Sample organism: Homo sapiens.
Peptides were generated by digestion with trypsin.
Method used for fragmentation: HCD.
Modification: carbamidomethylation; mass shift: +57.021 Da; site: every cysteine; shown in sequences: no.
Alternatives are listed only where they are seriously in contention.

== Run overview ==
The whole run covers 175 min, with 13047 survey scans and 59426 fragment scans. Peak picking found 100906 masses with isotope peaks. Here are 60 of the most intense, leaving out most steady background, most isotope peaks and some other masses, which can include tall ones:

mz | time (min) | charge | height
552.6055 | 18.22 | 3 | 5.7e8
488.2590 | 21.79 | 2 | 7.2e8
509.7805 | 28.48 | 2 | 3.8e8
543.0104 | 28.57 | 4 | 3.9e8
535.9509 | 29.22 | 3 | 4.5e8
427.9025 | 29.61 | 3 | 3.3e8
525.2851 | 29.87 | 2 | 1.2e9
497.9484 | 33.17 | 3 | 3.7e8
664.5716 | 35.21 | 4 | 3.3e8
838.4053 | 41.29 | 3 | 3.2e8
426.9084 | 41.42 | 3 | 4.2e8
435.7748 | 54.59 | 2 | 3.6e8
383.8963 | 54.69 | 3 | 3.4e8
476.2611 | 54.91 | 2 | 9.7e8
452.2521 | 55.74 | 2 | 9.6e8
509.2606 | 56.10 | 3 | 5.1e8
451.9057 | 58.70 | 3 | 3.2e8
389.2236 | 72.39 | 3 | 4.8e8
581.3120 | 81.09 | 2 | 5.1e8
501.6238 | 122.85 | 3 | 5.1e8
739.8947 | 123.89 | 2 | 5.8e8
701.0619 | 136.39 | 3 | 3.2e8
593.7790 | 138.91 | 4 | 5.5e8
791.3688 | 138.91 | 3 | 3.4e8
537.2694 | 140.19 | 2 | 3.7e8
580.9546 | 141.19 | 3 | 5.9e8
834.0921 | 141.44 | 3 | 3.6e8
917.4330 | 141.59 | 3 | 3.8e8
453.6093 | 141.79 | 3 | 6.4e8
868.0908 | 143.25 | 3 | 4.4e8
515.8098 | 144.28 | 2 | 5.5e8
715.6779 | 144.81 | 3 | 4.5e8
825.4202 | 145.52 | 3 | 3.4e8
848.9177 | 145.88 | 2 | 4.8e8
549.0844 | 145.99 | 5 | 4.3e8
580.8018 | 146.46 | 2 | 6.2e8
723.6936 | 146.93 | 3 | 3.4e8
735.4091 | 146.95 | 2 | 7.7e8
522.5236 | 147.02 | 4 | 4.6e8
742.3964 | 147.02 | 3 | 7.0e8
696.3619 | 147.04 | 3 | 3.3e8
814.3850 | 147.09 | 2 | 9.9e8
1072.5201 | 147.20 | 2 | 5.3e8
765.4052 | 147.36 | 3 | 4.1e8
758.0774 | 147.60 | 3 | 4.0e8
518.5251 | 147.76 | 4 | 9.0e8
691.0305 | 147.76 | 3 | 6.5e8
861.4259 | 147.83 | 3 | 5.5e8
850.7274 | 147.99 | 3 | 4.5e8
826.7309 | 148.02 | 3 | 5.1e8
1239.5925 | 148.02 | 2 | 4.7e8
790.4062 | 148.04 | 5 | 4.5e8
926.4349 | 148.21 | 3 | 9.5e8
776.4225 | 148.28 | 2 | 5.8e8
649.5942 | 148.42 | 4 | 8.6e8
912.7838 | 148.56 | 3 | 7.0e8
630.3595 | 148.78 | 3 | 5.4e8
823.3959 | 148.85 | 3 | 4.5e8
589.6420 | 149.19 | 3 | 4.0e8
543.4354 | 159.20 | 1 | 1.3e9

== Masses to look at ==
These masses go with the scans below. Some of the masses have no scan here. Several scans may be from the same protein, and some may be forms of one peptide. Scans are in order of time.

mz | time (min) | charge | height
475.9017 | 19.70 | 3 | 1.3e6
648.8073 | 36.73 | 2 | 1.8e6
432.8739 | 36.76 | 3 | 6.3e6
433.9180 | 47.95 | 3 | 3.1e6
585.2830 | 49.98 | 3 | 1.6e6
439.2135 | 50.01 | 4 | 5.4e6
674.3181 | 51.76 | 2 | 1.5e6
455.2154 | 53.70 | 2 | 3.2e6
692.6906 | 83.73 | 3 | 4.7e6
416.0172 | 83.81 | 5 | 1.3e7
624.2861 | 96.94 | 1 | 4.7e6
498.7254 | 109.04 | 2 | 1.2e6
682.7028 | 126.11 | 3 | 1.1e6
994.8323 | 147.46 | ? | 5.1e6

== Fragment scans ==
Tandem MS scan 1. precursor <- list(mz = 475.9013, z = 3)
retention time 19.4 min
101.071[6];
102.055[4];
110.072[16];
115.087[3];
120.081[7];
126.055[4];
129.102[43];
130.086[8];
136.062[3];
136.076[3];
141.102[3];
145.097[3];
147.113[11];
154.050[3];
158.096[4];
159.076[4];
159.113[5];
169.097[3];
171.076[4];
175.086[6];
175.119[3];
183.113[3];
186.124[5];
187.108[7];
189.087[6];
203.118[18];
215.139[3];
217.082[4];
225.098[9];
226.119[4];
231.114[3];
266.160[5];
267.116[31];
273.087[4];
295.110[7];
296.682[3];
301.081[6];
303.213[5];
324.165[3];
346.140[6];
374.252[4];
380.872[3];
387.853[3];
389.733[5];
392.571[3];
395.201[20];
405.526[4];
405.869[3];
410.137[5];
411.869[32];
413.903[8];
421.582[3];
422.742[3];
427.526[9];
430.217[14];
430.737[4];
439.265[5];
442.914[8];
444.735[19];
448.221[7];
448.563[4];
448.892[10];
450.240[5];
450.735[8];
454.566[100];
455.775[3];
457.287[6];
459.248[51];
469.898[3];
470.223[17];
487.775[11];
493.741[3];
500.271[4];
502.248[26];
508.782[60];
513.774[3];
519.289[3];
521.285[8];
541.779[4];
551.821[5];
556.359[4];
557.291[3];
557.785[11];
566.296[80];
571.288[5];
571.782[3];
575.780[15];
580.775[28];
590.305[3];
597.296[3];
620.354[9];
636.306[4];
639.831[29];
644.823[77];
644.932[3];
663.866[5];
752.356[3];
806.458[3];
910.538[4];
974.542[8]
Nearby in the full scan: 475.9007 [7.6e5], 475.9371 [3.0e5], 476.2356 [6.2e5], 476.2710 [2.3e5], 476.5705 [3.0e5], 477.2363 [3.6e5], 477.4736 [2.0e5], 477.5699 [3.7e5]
Likeliest peptide: M(+15.99)FDVGGQRSERK (confident, 99%)
Identified fragments: 454.566 is p-CH4SO 3+; 566.296 is y10 2+; 508.782 is y9 2+; 459.248 is y8 2+; 129.102 is y1-H2O; 267.116 is a2; 639.831 is y11 2+; 470.223 is p-NH3 3+; 557.785 is y10-NH3 2+; 147.113 is y1; 130.086 is y1-NH3; 450.735 is y8-NH3 2+; 295.110 is b2; 120.081 is imm(F); 101.071 is imm(Q); 346.140 is b3-CH4SO; 410.137 is b3; 303.213 is y2; 450.240 is y8-H2O 2+; 102.055 is imm(E); 500.271 is y9-NH3 2+; 430.737 is y7 2+; 557.291 is y10-H2O 2+; 519.289 is y4; 231.114 is b2-CH4SO; 469.898 is p-H2O 3+

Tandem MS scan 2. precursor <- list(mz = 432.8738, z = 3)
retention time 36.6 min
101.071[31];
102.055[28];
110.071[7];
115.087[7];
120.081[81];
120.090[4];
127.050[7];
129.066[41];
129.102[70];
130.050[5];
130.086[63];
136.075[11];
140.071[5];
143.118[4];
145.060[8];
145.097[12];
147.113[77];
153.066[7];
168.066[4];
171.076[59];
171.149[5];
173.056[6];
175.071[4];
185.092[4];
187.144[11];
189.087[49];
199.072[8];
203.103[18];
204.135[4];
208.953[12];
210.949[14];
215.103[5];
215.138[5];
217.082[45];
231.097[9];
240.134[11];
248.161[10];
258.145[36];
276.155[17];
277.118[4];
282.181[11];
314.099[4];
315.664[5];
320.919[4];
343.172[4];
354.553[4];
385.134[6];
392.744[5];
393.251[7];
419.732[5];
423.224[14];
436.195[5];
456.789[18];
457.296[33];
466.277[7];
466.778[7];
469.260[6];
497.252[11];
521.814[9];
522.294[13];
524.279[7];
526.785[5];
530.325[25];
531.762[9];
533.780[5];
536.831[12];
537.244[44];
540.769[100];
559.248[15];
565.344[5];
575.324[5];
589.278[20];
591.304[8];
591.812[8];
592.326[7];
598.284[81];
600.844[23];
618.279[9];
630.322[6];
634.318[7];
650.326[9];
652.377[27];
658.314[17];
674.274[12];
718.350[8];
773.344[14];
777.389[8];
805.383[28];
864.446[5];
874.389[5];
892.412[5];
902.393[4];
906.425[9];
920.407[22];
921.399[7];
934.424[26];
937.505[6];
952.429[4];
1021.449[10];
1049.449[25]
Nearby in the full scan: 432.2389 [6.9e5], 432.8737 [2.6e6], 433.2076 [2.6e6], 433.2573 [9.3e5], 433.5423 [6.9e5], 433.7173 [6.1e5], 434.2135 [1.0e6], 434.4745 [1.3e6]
Likeliest peptide: TDSEARDVFEK (confident, 99%)
Identified fragments: 540.769 is y9 2+; 120.081 is imm(F); 598.284 is y10 2+; 147.113 is y1; 129.102 is y1-H2O; 130.086 is y1-NH3; 189.087 is a2; 217.082 is b2; 258.145 is y2-H2O; 102.055 is imm(E); 589.278 is y10-H2O 2+; 276.155 is y2; 423.224 is y3; 522.294 is y4; 497.252 is y8 2+; 1021.449 is b9; 531.762 is y9-H2O 2+; 199.072 is b2-H2O; 864.446 is y7; 874.389 is b8; 343.172 is int ARD

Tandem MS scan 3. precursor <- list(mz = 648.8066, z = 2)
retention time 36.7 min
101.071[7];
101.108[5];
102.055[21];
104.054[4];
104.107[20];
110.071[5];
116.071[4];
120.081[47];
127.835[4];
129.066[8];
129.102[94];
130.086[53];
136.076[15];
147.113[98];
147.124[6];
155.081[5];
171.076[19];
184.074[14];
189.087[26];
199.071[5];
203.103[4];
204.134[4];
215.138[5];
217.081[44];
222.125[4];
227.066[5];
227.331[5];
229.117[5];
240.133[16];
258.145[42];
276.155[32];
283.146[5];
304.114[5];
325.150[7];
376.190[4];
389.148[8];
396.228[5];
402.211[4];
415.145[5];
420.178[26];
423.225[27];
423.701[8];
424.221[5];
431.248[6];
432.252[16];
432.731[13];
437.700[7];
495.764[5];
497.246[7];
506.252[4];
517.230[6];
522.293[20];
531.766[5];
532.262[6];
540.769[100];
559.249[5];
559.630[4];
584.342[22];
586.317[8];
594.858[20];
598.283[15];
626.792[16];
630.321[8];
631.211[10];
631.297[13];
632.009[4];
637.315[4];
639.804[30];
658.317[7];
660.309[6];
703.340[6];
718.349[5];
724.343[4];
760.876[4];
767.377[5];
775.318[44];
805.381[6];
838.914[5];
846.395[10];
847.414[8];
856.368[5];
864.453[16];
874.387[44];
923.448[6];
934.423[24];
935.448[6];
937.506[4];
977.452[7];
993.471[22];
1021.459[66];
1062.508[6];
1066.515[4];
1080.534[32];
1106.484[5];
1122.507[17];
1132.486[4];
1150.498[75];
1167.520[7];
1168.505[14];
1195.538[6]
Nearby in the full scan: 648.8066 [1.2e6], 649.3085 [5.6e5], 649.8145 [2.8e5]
The same neutral mass as scan 2, in a different charge state and at about the same time. Recurring here: that scan's y1, y2, y3, y4, y7, y8 2+, y9 2+ and y10 2+.
Likeliest peptide: TDSEARDVFEK (confident, 99%)
Identified fragments: 540.769 is y9 2+; 147.113 is y1; 129.102 is y1-H2O; 1150.498 is b10; 1021.459 is b9; 130.086 is y1-NH3; 120.081 is imm(F); 874.387 is b8; 775.318 is b7; 217.081 is b2; 258.145 is y2-H2O; 276.155 is y2; 1080.534 is y9; 639.804 is p-H2O 2+; 423.225 is y3; 189.087 is a2; 102.055 is imm(E); 522.293 is y4; 1122.507 is a10; 864.453 is y7; 598.283 is y10 2+; 432.731 is y7 2+; 846.395 is a8; 497.246 is y8 2+; 437.700 is b8 2+; 1195.538 is y10; 1062.508 is y9-H2O; 532.262 is y9-NH3 2+; 531.766 is y9-H2O 2+; 856.368 is b8-H2O; 199.071 is b2-H2O; 304.114 is b3; 424.221 is y7-NH3 2+; 101.108 is imm(K); 415.145 is b4-H2O; 637.315 is y5; 1132.486 is b10-H2O

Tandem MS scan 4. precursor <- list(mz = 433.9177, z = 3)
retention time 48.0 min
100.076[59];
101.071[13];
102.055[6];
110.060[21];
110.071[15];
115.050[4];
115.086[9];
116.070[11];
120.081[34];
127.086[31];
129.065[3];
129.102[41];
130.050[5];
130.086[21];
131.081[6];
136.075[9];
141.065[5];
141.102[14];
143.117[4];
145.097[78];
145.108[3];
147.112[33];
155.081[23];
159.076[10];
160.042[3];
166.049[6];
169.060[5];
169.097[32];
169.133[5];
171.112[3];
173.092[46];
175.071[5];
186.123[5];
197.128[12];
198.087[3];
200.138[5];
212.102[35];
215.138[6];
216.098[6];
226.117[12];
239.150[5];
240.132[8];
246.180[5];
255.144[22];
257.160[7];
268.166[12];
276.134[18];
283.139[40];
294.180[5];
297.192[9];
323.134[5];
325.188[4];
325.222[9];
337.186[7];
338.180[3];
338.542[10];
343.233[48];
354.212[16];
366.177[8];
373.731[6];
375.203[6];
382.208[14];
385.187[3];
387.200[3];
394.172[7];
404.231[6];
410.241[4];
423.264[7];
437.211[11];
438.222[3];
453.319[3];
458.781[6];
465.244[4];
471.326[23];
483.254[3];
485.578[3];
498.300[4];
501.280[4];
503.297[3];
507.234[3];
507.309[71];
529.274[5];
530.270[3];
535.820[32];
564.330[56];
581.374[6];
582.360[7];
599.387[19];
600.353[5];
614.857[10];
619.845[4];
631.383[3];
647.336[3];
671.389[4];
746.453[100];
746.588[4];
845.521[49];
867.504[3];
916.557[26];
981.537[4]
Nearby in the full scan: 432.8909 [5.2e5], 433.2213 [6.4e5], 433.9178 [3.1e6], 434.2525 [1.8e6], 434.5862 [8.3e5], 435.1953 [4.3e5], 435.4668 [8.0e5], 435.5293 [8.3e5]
Likeliest peptide: ATGGPAVFQKPVK (confident, 99%)
Identified fragments: 746.453 is y6; 145.097 is a2; 507.309 is y9 2+; 564.330 is y11 2+; 845.521 is y7; 343.233 is y3; 173.092 is b2; 129.102 is y1-H2O; 283.139 is int GGPA; 212.102 is b3-H2O; 120.081 is imm(F); 147.112 is y1; 535.820 is y10 2+; 169.097 is int PA; 916.557 is y8; 155.081 is b2-H2O; 471.326 is y4; 130.086 is y1-NH3; 599.387 is y5; 276.134 is int FQ; 354.212 is int QKP; 141.102 is int PA-CO; 101.071 is imm(Q); 268.166 is int PAV; 197.128 is int PV; 226.117 is int GPA; 437.211 is b6-H2O; 614.857 is y12 2+; 159.076 is int TG; 325.222 is y3-H2O; 366.177 is b5-H2O; 582.360 is y5-NH3; 423.264 is y7 2+; 257.160 is int QK; 373.731 is y6 2+; 404.231 is int FQK; 216.098 is int TGG; 458.781 is y8 2+; 131.081 is int TG-CO; 375.203 is int VFQ; 169.133 is int PV-CO; 246.180 is y2; 141.065 is int TG-H2O; 410.241 is y12 3+; 143.117 is int AV-CO; 325.188 is int GPAV; 501.280 is int FQKP; 671.389 is int PAVFQK; 115.050 is int GG; 198.087 is int TGG-H2O; 503.297 is int VFQK; 171.112 is int AV; 453.319 is y4-H2O

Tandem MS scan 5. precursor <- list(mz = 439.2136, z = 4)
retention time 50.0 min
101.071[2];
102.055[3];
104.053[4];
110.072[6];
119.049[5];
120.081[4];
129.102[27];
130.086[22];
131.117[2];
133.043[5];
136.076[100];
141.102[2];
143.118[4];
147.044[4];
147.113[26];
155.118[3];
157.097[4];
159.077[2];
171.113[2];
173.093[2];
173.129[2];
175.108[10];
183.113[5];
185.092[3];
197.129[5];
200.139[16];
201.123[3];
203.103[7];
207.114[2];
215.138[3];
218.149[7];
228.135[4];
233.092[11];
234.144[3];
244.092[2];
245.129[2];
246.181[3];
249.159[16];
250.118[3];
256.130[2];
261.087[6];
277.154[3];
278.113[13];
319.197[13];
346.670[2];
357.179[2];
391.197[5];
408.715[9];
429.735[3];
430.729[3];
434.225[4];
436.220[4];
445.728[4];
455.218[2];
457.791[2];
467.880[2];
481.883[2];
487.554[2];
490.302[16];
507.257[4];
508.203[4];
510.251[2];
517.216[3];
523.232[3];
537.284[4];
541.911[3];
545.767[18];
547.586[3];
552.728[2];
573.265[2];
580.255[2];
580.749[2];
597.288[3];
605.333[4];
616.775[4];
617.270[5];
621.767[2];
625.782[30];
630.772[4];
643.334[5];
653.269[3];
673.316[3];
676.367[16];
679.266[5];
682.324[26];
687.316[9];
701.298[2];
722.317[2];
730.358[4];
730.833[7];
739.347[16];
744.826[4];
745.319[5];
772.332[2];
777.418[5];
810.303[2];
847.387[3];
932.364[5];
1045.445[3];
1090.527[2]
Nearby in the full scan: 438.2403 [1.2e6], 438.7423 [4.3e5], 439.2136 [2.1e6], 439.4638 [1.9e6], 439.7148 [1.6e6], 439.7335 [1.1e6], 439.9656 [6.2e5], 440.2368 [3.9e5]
Likeliest peptide: IYNLCAERHYDTAK (confident, 99%)
Identified fragments: 136.076 is imm(Y); 625.782 is y10 2+; 129.102 is y1-H2O; 147.113 is y1; 682.324 is y11 2+; 130.086 is y1-NH3; 545.767 is y9 2+; 249.159 is a2; 739.347 is y12 2+; 200.139 is y2-H2O; 319.197 is y3; 278.113 is int YN; 218.149 is y2; 730.833 is y12-NH3 2+; 110.072 is imm(H); 617.270 is y10-NH3 2+; 133.043 is imm(C(cam)); 391.197 is b3; 228.135 is int NL; 445.728 is y7 2+; 434.225 is y4; 616.775 is y10-H2O 2+; 673.316 is y11-H2O 2+; 250.118 is int YN-CO; 277.154 is b2; 597.288 is y5; 547.586 is y13 3+; 201.123 is y2-NH3; 102.055 is imm(E); 517.216 is int CAER; 1090.527 is y9; 455.218 is y11 3+; 173.093 is int TA; 510.251 is y8 2+
Likely co-fragmented peptide: TTADPFVK (2+), giving 203.103 is b2; 246.181 is y2; 490.302 is y4; 605.333 is y5; 676.367 is y6; 777.418 is y7

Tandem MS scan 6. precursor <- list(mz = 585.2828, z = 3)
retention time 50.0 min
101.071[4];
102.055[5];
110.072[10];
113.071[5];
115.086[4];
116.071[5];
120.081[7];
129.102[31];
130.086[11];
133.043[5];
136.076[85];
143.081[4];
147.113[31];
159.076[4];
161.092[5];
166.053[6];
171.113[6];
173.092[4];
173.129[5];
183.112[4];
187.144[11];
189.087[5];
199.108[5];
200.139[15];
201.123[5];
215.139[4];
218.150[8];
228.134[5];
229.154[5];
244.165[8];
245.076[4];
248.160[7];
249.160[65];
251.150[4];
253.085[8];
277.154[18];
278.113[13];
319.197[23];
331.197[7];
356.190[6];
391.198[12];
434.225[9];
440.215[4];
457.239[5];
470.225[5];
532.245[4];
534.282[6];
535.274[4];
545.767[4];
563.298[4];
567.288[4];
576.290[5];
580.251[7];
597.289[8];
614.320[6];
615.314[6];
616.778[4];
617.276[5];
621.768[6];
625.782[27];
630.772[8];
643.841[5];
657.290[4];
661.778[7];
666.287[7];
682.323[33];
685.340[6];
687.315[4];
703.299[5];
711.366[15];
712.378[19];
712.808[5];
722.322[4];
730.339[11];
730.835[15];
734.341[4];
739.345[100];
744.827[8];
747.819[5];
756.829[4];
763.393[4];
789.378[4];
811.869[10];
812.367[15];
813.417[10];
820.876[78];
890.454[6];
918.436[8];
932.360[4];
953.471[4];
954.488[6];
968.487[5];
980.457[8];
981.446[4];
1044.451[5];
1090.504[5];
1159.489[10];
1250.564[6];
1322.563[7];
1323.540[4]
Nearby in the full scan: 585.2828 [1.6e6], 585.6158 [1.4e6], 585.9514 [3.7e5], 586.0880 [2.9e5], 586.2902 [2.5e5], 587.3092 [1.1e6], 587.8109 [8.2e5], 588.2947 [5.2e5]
Same neutral mass as scan 5, in a different charge state and at about the same time. The peaks in common include that scan's y2, y3, y4, y5, y9 2+, y10 2+, y11 2+ and y12 2+.
Likeliest peptide: IYNLCAERHYDTAK (confident, 99%)
Identified fragments: 739.345 is y12 2+; 136.076 is imm(Y); 820.876 is y13 2+; 249.160 is a2; 682.323 is y11 2+; 147.113 is y1; 129.102 is y1-H2O; 625.782 is y10 2+; 319.197 is y3; 277.154 is b2; 730.835 is y12-NH3 2+; 200.139 is y2-H2O; 812.367 is y13-NH3 2+; 278.113 is int YN; 391.198 is b3; 130.086 is y1-NH3; 730.339 is y12-H2O 2+; 110.072 is imm(H); 811.869 is y13-H2O 2+; 434.225 is y4; 218.150 is y2; 597.289 is y5; 890.454 is y7; 1250.564 is y10; 102.055 is imm(E); 201.123 is y2-NH3; 617.276 is y10-H2O 2+ isotope; 133.043 is imm(C(cam)); 228.134 is int NL; 173.092 is int TA; 734.341 is y6; 616.778 is y10-H2O 2+; 545.767 is y9 2+

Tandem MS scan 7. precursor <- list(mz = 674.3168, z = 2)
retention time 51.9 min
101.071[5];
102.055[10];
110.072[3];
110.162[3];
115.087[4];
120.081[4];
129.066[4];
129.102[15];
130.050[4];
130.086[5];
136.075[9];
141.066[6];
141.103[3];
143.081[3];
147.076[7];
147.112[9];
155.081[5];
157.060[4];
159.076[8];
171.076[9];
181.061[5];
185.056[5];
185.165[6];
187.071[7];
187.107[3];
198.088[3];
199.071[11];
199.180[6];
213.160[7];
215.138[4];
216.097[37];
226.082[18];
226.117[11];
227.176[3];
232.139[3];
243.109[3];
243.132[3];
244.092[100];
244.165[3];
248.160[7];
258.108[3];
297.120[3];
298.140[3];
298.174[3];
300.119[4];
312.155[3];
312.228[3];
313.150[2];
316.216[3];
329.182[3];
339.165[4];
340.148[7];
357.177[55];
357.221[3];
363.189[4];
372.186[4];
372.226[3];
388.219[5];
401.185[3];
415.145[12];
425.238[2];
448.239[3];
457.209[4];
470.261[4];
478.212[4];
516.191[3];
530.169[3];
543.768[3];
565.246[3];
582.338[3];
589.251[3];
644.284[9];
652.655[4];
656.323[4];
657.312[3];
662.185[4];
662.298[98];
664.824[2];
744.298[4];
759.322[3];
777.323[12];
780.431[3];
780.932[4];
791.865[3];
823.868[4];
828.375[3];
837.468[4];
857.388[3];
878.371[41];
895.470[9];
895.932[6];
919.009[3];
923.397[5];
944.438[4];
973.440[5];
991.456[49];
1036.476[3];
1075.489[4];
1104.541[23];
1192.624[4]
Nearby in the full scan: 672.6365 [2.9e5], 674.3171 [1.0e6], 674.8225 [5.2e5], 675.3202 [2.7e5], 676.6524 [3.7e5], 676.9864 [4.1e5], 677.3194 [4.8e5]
Likeliest peptide: NEILTDPSDDTK (confident, 99%)
Identified fragments: 244.092 is b2; 662.298 is y6; 357.177 is b3; 991.456 is y9; 878.371 is y8; 216.097 is a2; 1104.541 is y10; 226.082 is b2-H2O; 129.102 is y1-H2O; 777.323 is y7; 415.145 is int DPSD; 102.055 is imm(E); 147.112 is y1; 644.284 is y6-H2O; 340.148 is b3-NH3; 248.160 is y2; 199.180 is int IL-CO; 973.440 is y9-H2O; 130.086 is y1-NH3; 363.189 is y3; 300.119 is int DPS; 339.165 is b3-H2O; 470.261 is b4; 478.212 is y4; 215.138 is int LT; 227.176 is int IL; 543.768 is y10-H2O 2+; 243.132 is int EI; 516.191 is int PSDDT; 759.322 is y7-H2O; 565.246 is y5; 329.182 is a3

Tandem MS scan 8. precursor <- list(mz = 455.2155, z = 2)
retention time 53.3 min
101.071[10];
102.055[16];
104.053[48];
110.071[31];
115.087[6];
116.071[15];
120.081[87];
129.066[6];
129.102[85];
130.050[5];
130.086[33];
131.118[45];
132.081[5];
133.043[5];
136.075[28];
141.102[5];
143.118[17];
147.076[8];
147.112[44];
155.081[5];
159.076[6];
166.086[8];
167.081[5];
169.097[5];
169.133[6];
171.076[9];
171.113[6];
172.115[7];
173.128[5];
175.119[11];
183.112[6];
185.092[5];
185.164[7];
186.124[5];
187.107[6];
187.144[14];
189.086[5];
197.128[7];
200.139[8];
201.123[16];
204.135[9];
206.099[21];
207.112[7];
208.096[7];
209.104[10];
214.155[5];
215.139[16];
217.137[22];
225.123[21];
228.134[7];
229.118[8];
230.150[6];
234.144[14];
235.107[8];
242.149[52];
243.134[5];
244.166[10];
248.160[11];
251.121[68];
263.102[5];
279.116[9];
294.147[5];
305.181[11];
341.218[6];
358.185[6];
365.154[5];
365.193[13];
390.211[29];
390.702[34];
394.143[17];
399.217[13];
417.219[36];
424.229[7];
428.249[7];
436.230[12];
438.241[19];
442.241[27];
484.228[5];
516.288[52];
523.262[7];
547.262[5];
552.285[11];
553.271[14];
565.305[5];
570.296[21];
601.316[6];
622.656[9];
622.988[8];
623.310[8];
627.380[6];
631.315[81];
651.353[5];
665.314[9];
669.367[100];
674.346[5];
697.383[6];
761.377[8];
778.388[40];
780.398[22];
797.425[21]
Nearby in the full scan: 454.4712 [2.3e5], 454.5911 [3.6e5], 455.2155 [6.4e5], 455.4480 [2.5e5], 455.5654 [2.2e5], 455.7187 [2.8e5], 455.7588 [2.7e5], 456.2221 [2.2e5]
Likeliest peptide: MFDVGGQR (confident, 99%)
Identified fragments: 120.081 is imm(F); 631.315 is y6; 251.121 is a2; 516.288 is y5; 104.053 is imm(M); 778.388 is y7; 417.219 is y4; 394.143 is b3; 175.119 is y1; 101.071 is imm(Q); 279.116 is b2

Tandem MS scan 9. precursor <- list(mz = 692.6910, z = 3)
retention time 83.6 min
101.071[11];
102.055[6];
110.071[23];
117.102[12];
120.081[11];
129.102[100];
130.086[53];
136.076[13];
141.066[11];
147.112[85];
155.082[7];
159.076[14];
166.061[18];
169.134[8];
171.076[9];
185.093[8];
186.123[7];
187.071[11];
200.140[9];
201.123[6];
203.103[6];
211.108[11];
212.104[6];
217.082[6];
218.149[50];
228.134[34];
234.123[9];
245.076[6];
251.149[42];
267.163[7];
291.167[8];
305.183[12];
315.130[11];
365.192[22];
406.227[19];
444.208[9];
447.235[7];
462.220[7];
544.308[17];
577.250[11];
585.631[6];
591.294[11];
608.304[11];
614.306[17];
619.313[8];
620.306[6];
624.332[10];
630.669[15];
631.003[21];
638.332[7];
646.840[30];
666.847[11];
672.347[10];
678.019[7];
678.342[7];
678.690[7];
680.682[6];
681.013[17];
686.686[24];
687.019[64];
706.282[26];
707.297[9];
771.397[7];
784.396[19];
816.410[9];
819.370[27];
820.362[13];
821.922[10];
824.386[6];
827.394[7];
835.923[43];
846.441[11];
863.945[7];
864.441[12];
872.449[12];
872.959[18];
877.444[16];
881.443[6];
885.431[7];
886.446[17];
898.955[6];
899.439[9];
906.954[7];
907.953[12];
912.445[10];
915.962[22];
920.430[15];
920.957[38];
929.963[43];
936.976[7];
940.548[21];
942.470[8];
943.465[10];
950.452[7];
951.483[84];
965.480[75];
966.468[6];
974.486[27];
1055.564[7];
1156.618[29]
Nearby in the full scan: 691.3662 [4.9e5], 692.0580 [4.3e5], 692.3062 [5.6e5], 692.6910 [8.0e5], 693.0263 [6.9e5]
Likeliest peptide: GEQIAREHGIRFFETSAK (confident, 99%)
Identified fragments: 129.102 is y1-H2O; 147.112 is y1; 965.480 is b17 2+; 687.019 is p-NH3 3+; 130.086 is y1-NH3; 218.149 is y2; 929.963 is b16 2+; 835.923 is b14 2+; 920.957 is b16-H2O 2+; 646.840 is y11 2+; 686.686 is p-H2O 3+; 110.071 is imm(H); 631.003 is y16 3+ isotope; 406.227 is y4; 784.396 is b7; 872.959 is y15-NH3 2+; 886.446 is b15 2+; 877.444 is b15-H2O 2+; 630.669 is y16 3+; 159.076 is a2; 305.183 is y3; 187.071 is b2; 315.130 is b3; 101.071 is imm(Q); 120.081 is imm(F); 624.332 is b11 2+; 200.140 is y2-H2O; 816.410 is y14-NH3 2+; 771.397 is b13 2+; 102.055 is imm(E); 201.123 is y2-NH3

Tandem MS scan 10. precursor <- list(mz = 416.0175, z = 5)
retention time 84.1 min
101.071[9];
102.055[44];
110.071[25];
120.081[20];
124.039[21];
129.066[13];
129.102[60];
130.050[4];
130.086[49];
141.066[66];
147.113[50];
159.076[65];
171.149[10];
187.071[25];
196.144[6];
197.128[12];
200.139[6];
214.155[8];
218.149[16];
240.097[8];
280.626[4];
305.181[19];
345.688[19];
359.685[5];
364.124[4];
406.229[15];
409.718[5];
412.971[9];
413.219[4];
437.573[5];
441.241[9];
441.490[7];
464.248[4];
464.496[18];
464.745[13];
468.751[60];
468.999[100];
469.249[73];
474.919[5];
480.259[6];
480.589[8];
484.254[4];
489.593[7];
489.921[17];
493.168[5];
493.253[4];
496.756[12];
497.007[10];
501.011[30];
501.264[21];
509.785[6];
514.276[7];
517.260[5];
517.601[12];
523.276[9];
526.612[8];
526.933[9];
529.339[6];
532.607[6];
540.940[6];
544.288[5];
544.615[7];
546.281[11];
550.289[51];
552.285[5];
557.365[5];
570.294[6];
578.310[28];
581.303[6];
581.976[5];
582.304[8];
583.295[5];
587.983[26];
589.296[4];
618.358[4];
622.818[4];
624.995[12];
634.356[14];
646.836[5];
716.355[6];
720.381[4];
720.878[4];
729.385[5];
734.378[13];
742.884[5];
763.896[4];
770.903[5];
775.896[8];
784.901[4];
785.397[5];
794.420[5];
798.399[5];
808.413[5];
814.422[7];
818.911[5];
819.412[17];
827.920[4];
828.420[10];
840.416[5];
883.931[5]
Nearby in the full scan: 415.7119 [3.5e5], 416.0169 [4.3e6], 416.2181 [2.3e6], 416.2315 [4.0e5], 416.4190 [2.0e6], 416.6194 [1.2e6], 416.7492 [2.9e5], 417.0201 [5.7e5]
The same neutral mass as scan 9, at another charge and at about the same time. Shared peaks include that scan's b2, y1, y2, y3, y4 and y11 2+.
Likeliest peptide: GEQIAREHGIRFFETSAK (confident, 99%)
Identified fragments: 159.076 is a2; 129.102 is y1-H2O; 550.289 is y14 3+; 147.113 is y1; 130.086 is y1-NH3; 102.055 is imm(E); 578.310 is y10 2+; 587.983 is y15 3+; 110.071 is imm(H); 187.071 is b2; 120.081 is imm(F); 305.181 is y3; 218.149 is y2; 406.229 is y4; 546.281 is b10 2+; 101.071 is imm(Q); 526.612 is y13 3+; 200.139 is y2-H2O; 646.836 is y11 2+; 517.260 is y5-H2O; 484.254 is y8-H2O 2+; 493.253 is y8 2+

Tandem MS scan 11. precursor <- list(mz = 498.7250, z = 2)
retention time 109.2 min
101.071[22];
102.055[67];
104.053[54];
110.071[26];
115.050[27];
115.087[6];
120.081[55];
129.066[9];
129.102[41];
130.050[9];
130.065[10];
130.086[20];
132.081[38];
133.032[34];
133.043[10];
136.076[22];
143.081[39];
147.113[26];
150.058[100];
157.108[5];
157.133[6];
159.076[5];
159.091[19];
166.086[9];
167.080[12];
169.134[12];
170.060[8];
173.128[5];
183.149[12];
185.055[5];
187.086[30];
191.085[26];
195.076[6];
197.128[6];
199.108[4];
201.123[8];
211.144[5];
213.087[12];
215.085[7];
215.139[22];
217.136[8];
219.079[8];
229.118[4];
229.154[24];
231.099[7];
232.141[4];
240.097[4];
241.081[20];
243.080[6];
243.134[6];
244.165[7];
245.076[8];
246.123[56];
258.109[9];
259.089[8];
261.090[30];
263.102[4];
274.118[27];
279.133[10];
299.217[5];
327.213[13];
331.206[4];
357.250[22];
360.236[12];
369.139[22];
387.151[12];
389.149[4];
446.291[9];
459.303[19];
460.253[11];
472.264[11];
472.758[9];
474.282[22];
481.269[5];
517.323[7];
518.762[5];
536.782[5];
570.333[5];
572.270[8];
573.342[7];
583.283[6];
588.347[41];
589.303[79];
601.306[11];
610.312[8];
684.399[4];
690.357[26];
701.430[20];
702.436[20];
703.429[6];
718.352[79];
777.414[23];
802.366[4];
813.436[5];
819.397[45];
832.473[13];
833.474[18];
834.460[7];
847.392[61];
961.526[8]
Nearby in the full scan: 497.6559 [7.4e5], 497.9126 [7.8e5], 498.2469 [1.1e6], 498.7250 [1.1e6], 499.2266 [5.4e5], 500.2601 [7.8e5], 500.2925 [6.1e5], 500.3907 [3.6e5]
Likeliest peptide: RGLFDEEM (probable, 95%)
Identified fragments: 150.058 is y1; 718.352 is b6; 589.303 is b5; 102.055 is imm(E); 847.392 is b7; 120.081 is imm(F); 104.053 is imm(M); 819.397 is a7; 261.090 is y2-H2O; 690.357 is a6; 474.282 is b4; 327.213 is b3; 299.217 is a3

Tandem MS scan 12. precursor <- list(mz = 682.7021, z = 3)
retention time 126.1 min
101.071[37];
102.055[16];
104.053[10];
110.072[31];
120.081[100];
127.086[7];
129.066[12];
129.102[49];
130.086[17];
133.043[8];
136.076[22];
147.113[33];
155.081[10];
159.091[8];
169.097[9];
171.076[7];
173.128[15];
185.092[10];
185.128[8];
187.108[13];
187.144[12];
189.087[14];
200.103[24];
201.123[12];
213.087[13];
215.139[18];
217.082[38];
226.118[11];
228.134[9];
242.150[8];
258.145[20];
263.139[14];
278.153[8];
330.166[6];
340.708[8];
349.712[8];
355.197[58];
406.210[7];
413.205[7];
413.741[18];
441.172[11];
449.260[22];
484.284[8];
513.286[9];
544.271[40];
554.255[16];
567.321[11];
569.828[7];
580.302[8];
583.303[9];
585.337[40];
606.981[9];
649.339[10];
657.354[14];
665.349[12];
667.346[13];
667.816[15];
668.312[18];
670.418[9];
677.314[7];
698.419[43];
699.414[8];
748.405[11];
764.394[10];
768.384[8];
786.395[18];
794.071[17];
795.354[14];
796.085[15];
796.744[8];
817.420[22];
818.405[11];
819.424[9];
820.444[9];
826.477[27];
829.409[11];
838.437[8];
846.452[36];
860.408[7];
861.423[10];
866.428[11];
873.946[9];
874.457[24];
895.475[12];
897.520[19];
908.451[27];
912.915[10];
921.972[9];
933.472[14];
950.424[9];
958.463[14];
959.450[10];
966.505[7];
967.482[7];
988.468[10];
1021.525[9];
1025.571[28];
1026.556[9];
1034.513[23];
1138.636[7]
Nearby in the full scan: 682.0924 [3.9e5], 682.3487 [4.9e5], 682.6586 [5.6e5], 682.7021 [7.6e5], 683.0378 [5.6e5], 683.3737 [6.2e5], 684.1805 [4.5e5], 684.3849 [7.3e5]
Likeliest peptide: RVVETIQAQLLSTHDPPAA (confident, 99%)
Identified fragments: 120.081 is b2-NH3 2+; 355.197 is y4; 698.419 is b6; 585.337 is b5; 101.071 is imm(Q); 846.452 is b15 2+; 110.072 is imm(H); 1025.571 is b9; 826.477 is b7; 908.451 is y9; 449.260 is b8 2+; 258.145 is y3; 897.520 is b8; 413.741 is b7 2+; 102.055 is imm(E); 795.354 is y8; 441.172 is int STHD; 567.321 is b5-H2O; 670.418 is a6; 1021.525 is y10; 513.286 is b9 2+; 484.284 is b4; 349.712 is b6 2+; 340.708 is b6-H2O 2+; 1138.636 is b10; 569.828 is b10 2+; 330.166 is int VET

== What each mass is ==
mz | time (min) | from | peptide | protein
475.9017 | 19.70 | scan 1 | M(+15.99)FDVGGQRSERK | GNAI3 (or a close relative)
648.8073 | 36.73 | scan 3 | TDSEARDVFEK | PLEC
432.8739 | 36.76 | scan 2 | TDSEARDVFEK | PLEC
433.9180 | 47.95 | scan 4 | ATGGPAVFQKPVK | BRSK2
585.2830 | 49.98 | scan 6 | IYNLCAERHYDTAK | PTEN
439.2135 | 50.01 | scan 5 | IYNLCAERHYDTAK | PTEN
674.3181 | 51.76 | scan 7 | NEILTDPSDDTK | PLEC
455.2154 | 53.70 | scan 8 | MFDVGGQR | GNAI3 (or a close relative)
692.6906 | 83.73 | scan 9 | GEQIAREHGIRFFETSAK | RAB10
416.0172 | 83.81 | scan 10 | GEQIAREHGIRFFETSAK | RAB10
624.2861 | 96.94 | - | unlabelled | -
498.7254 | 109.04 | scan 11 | RGLFDEEM | PLEC
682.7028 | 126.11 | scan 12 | RVVETIQAQLLSTHDPPAA | BRSK2
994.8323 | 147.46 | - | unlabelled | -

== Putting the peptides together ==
- Scans 1 and 8: 2 peptides of Guanine nucleotide-binding protein G(i) subunit alpha-3 (GNAI3, P08754). These scans cover residues 198-209 of its 354 residues. Each could also come from a close relative.
- Scans 2, 3, 7 and 11: 3 peptides of Plectin (PLEC, Q15149). These scans cover residues 3034-3044 and 4206-4225 of its 4684 residues.
- Scans 4 and 12: 2 peptides of Serine/threonine-protein kinase BRSK2 (BRSK2, Q8IWQ3). These scans cover residues 576-588 and 624-642 of its 736 residues.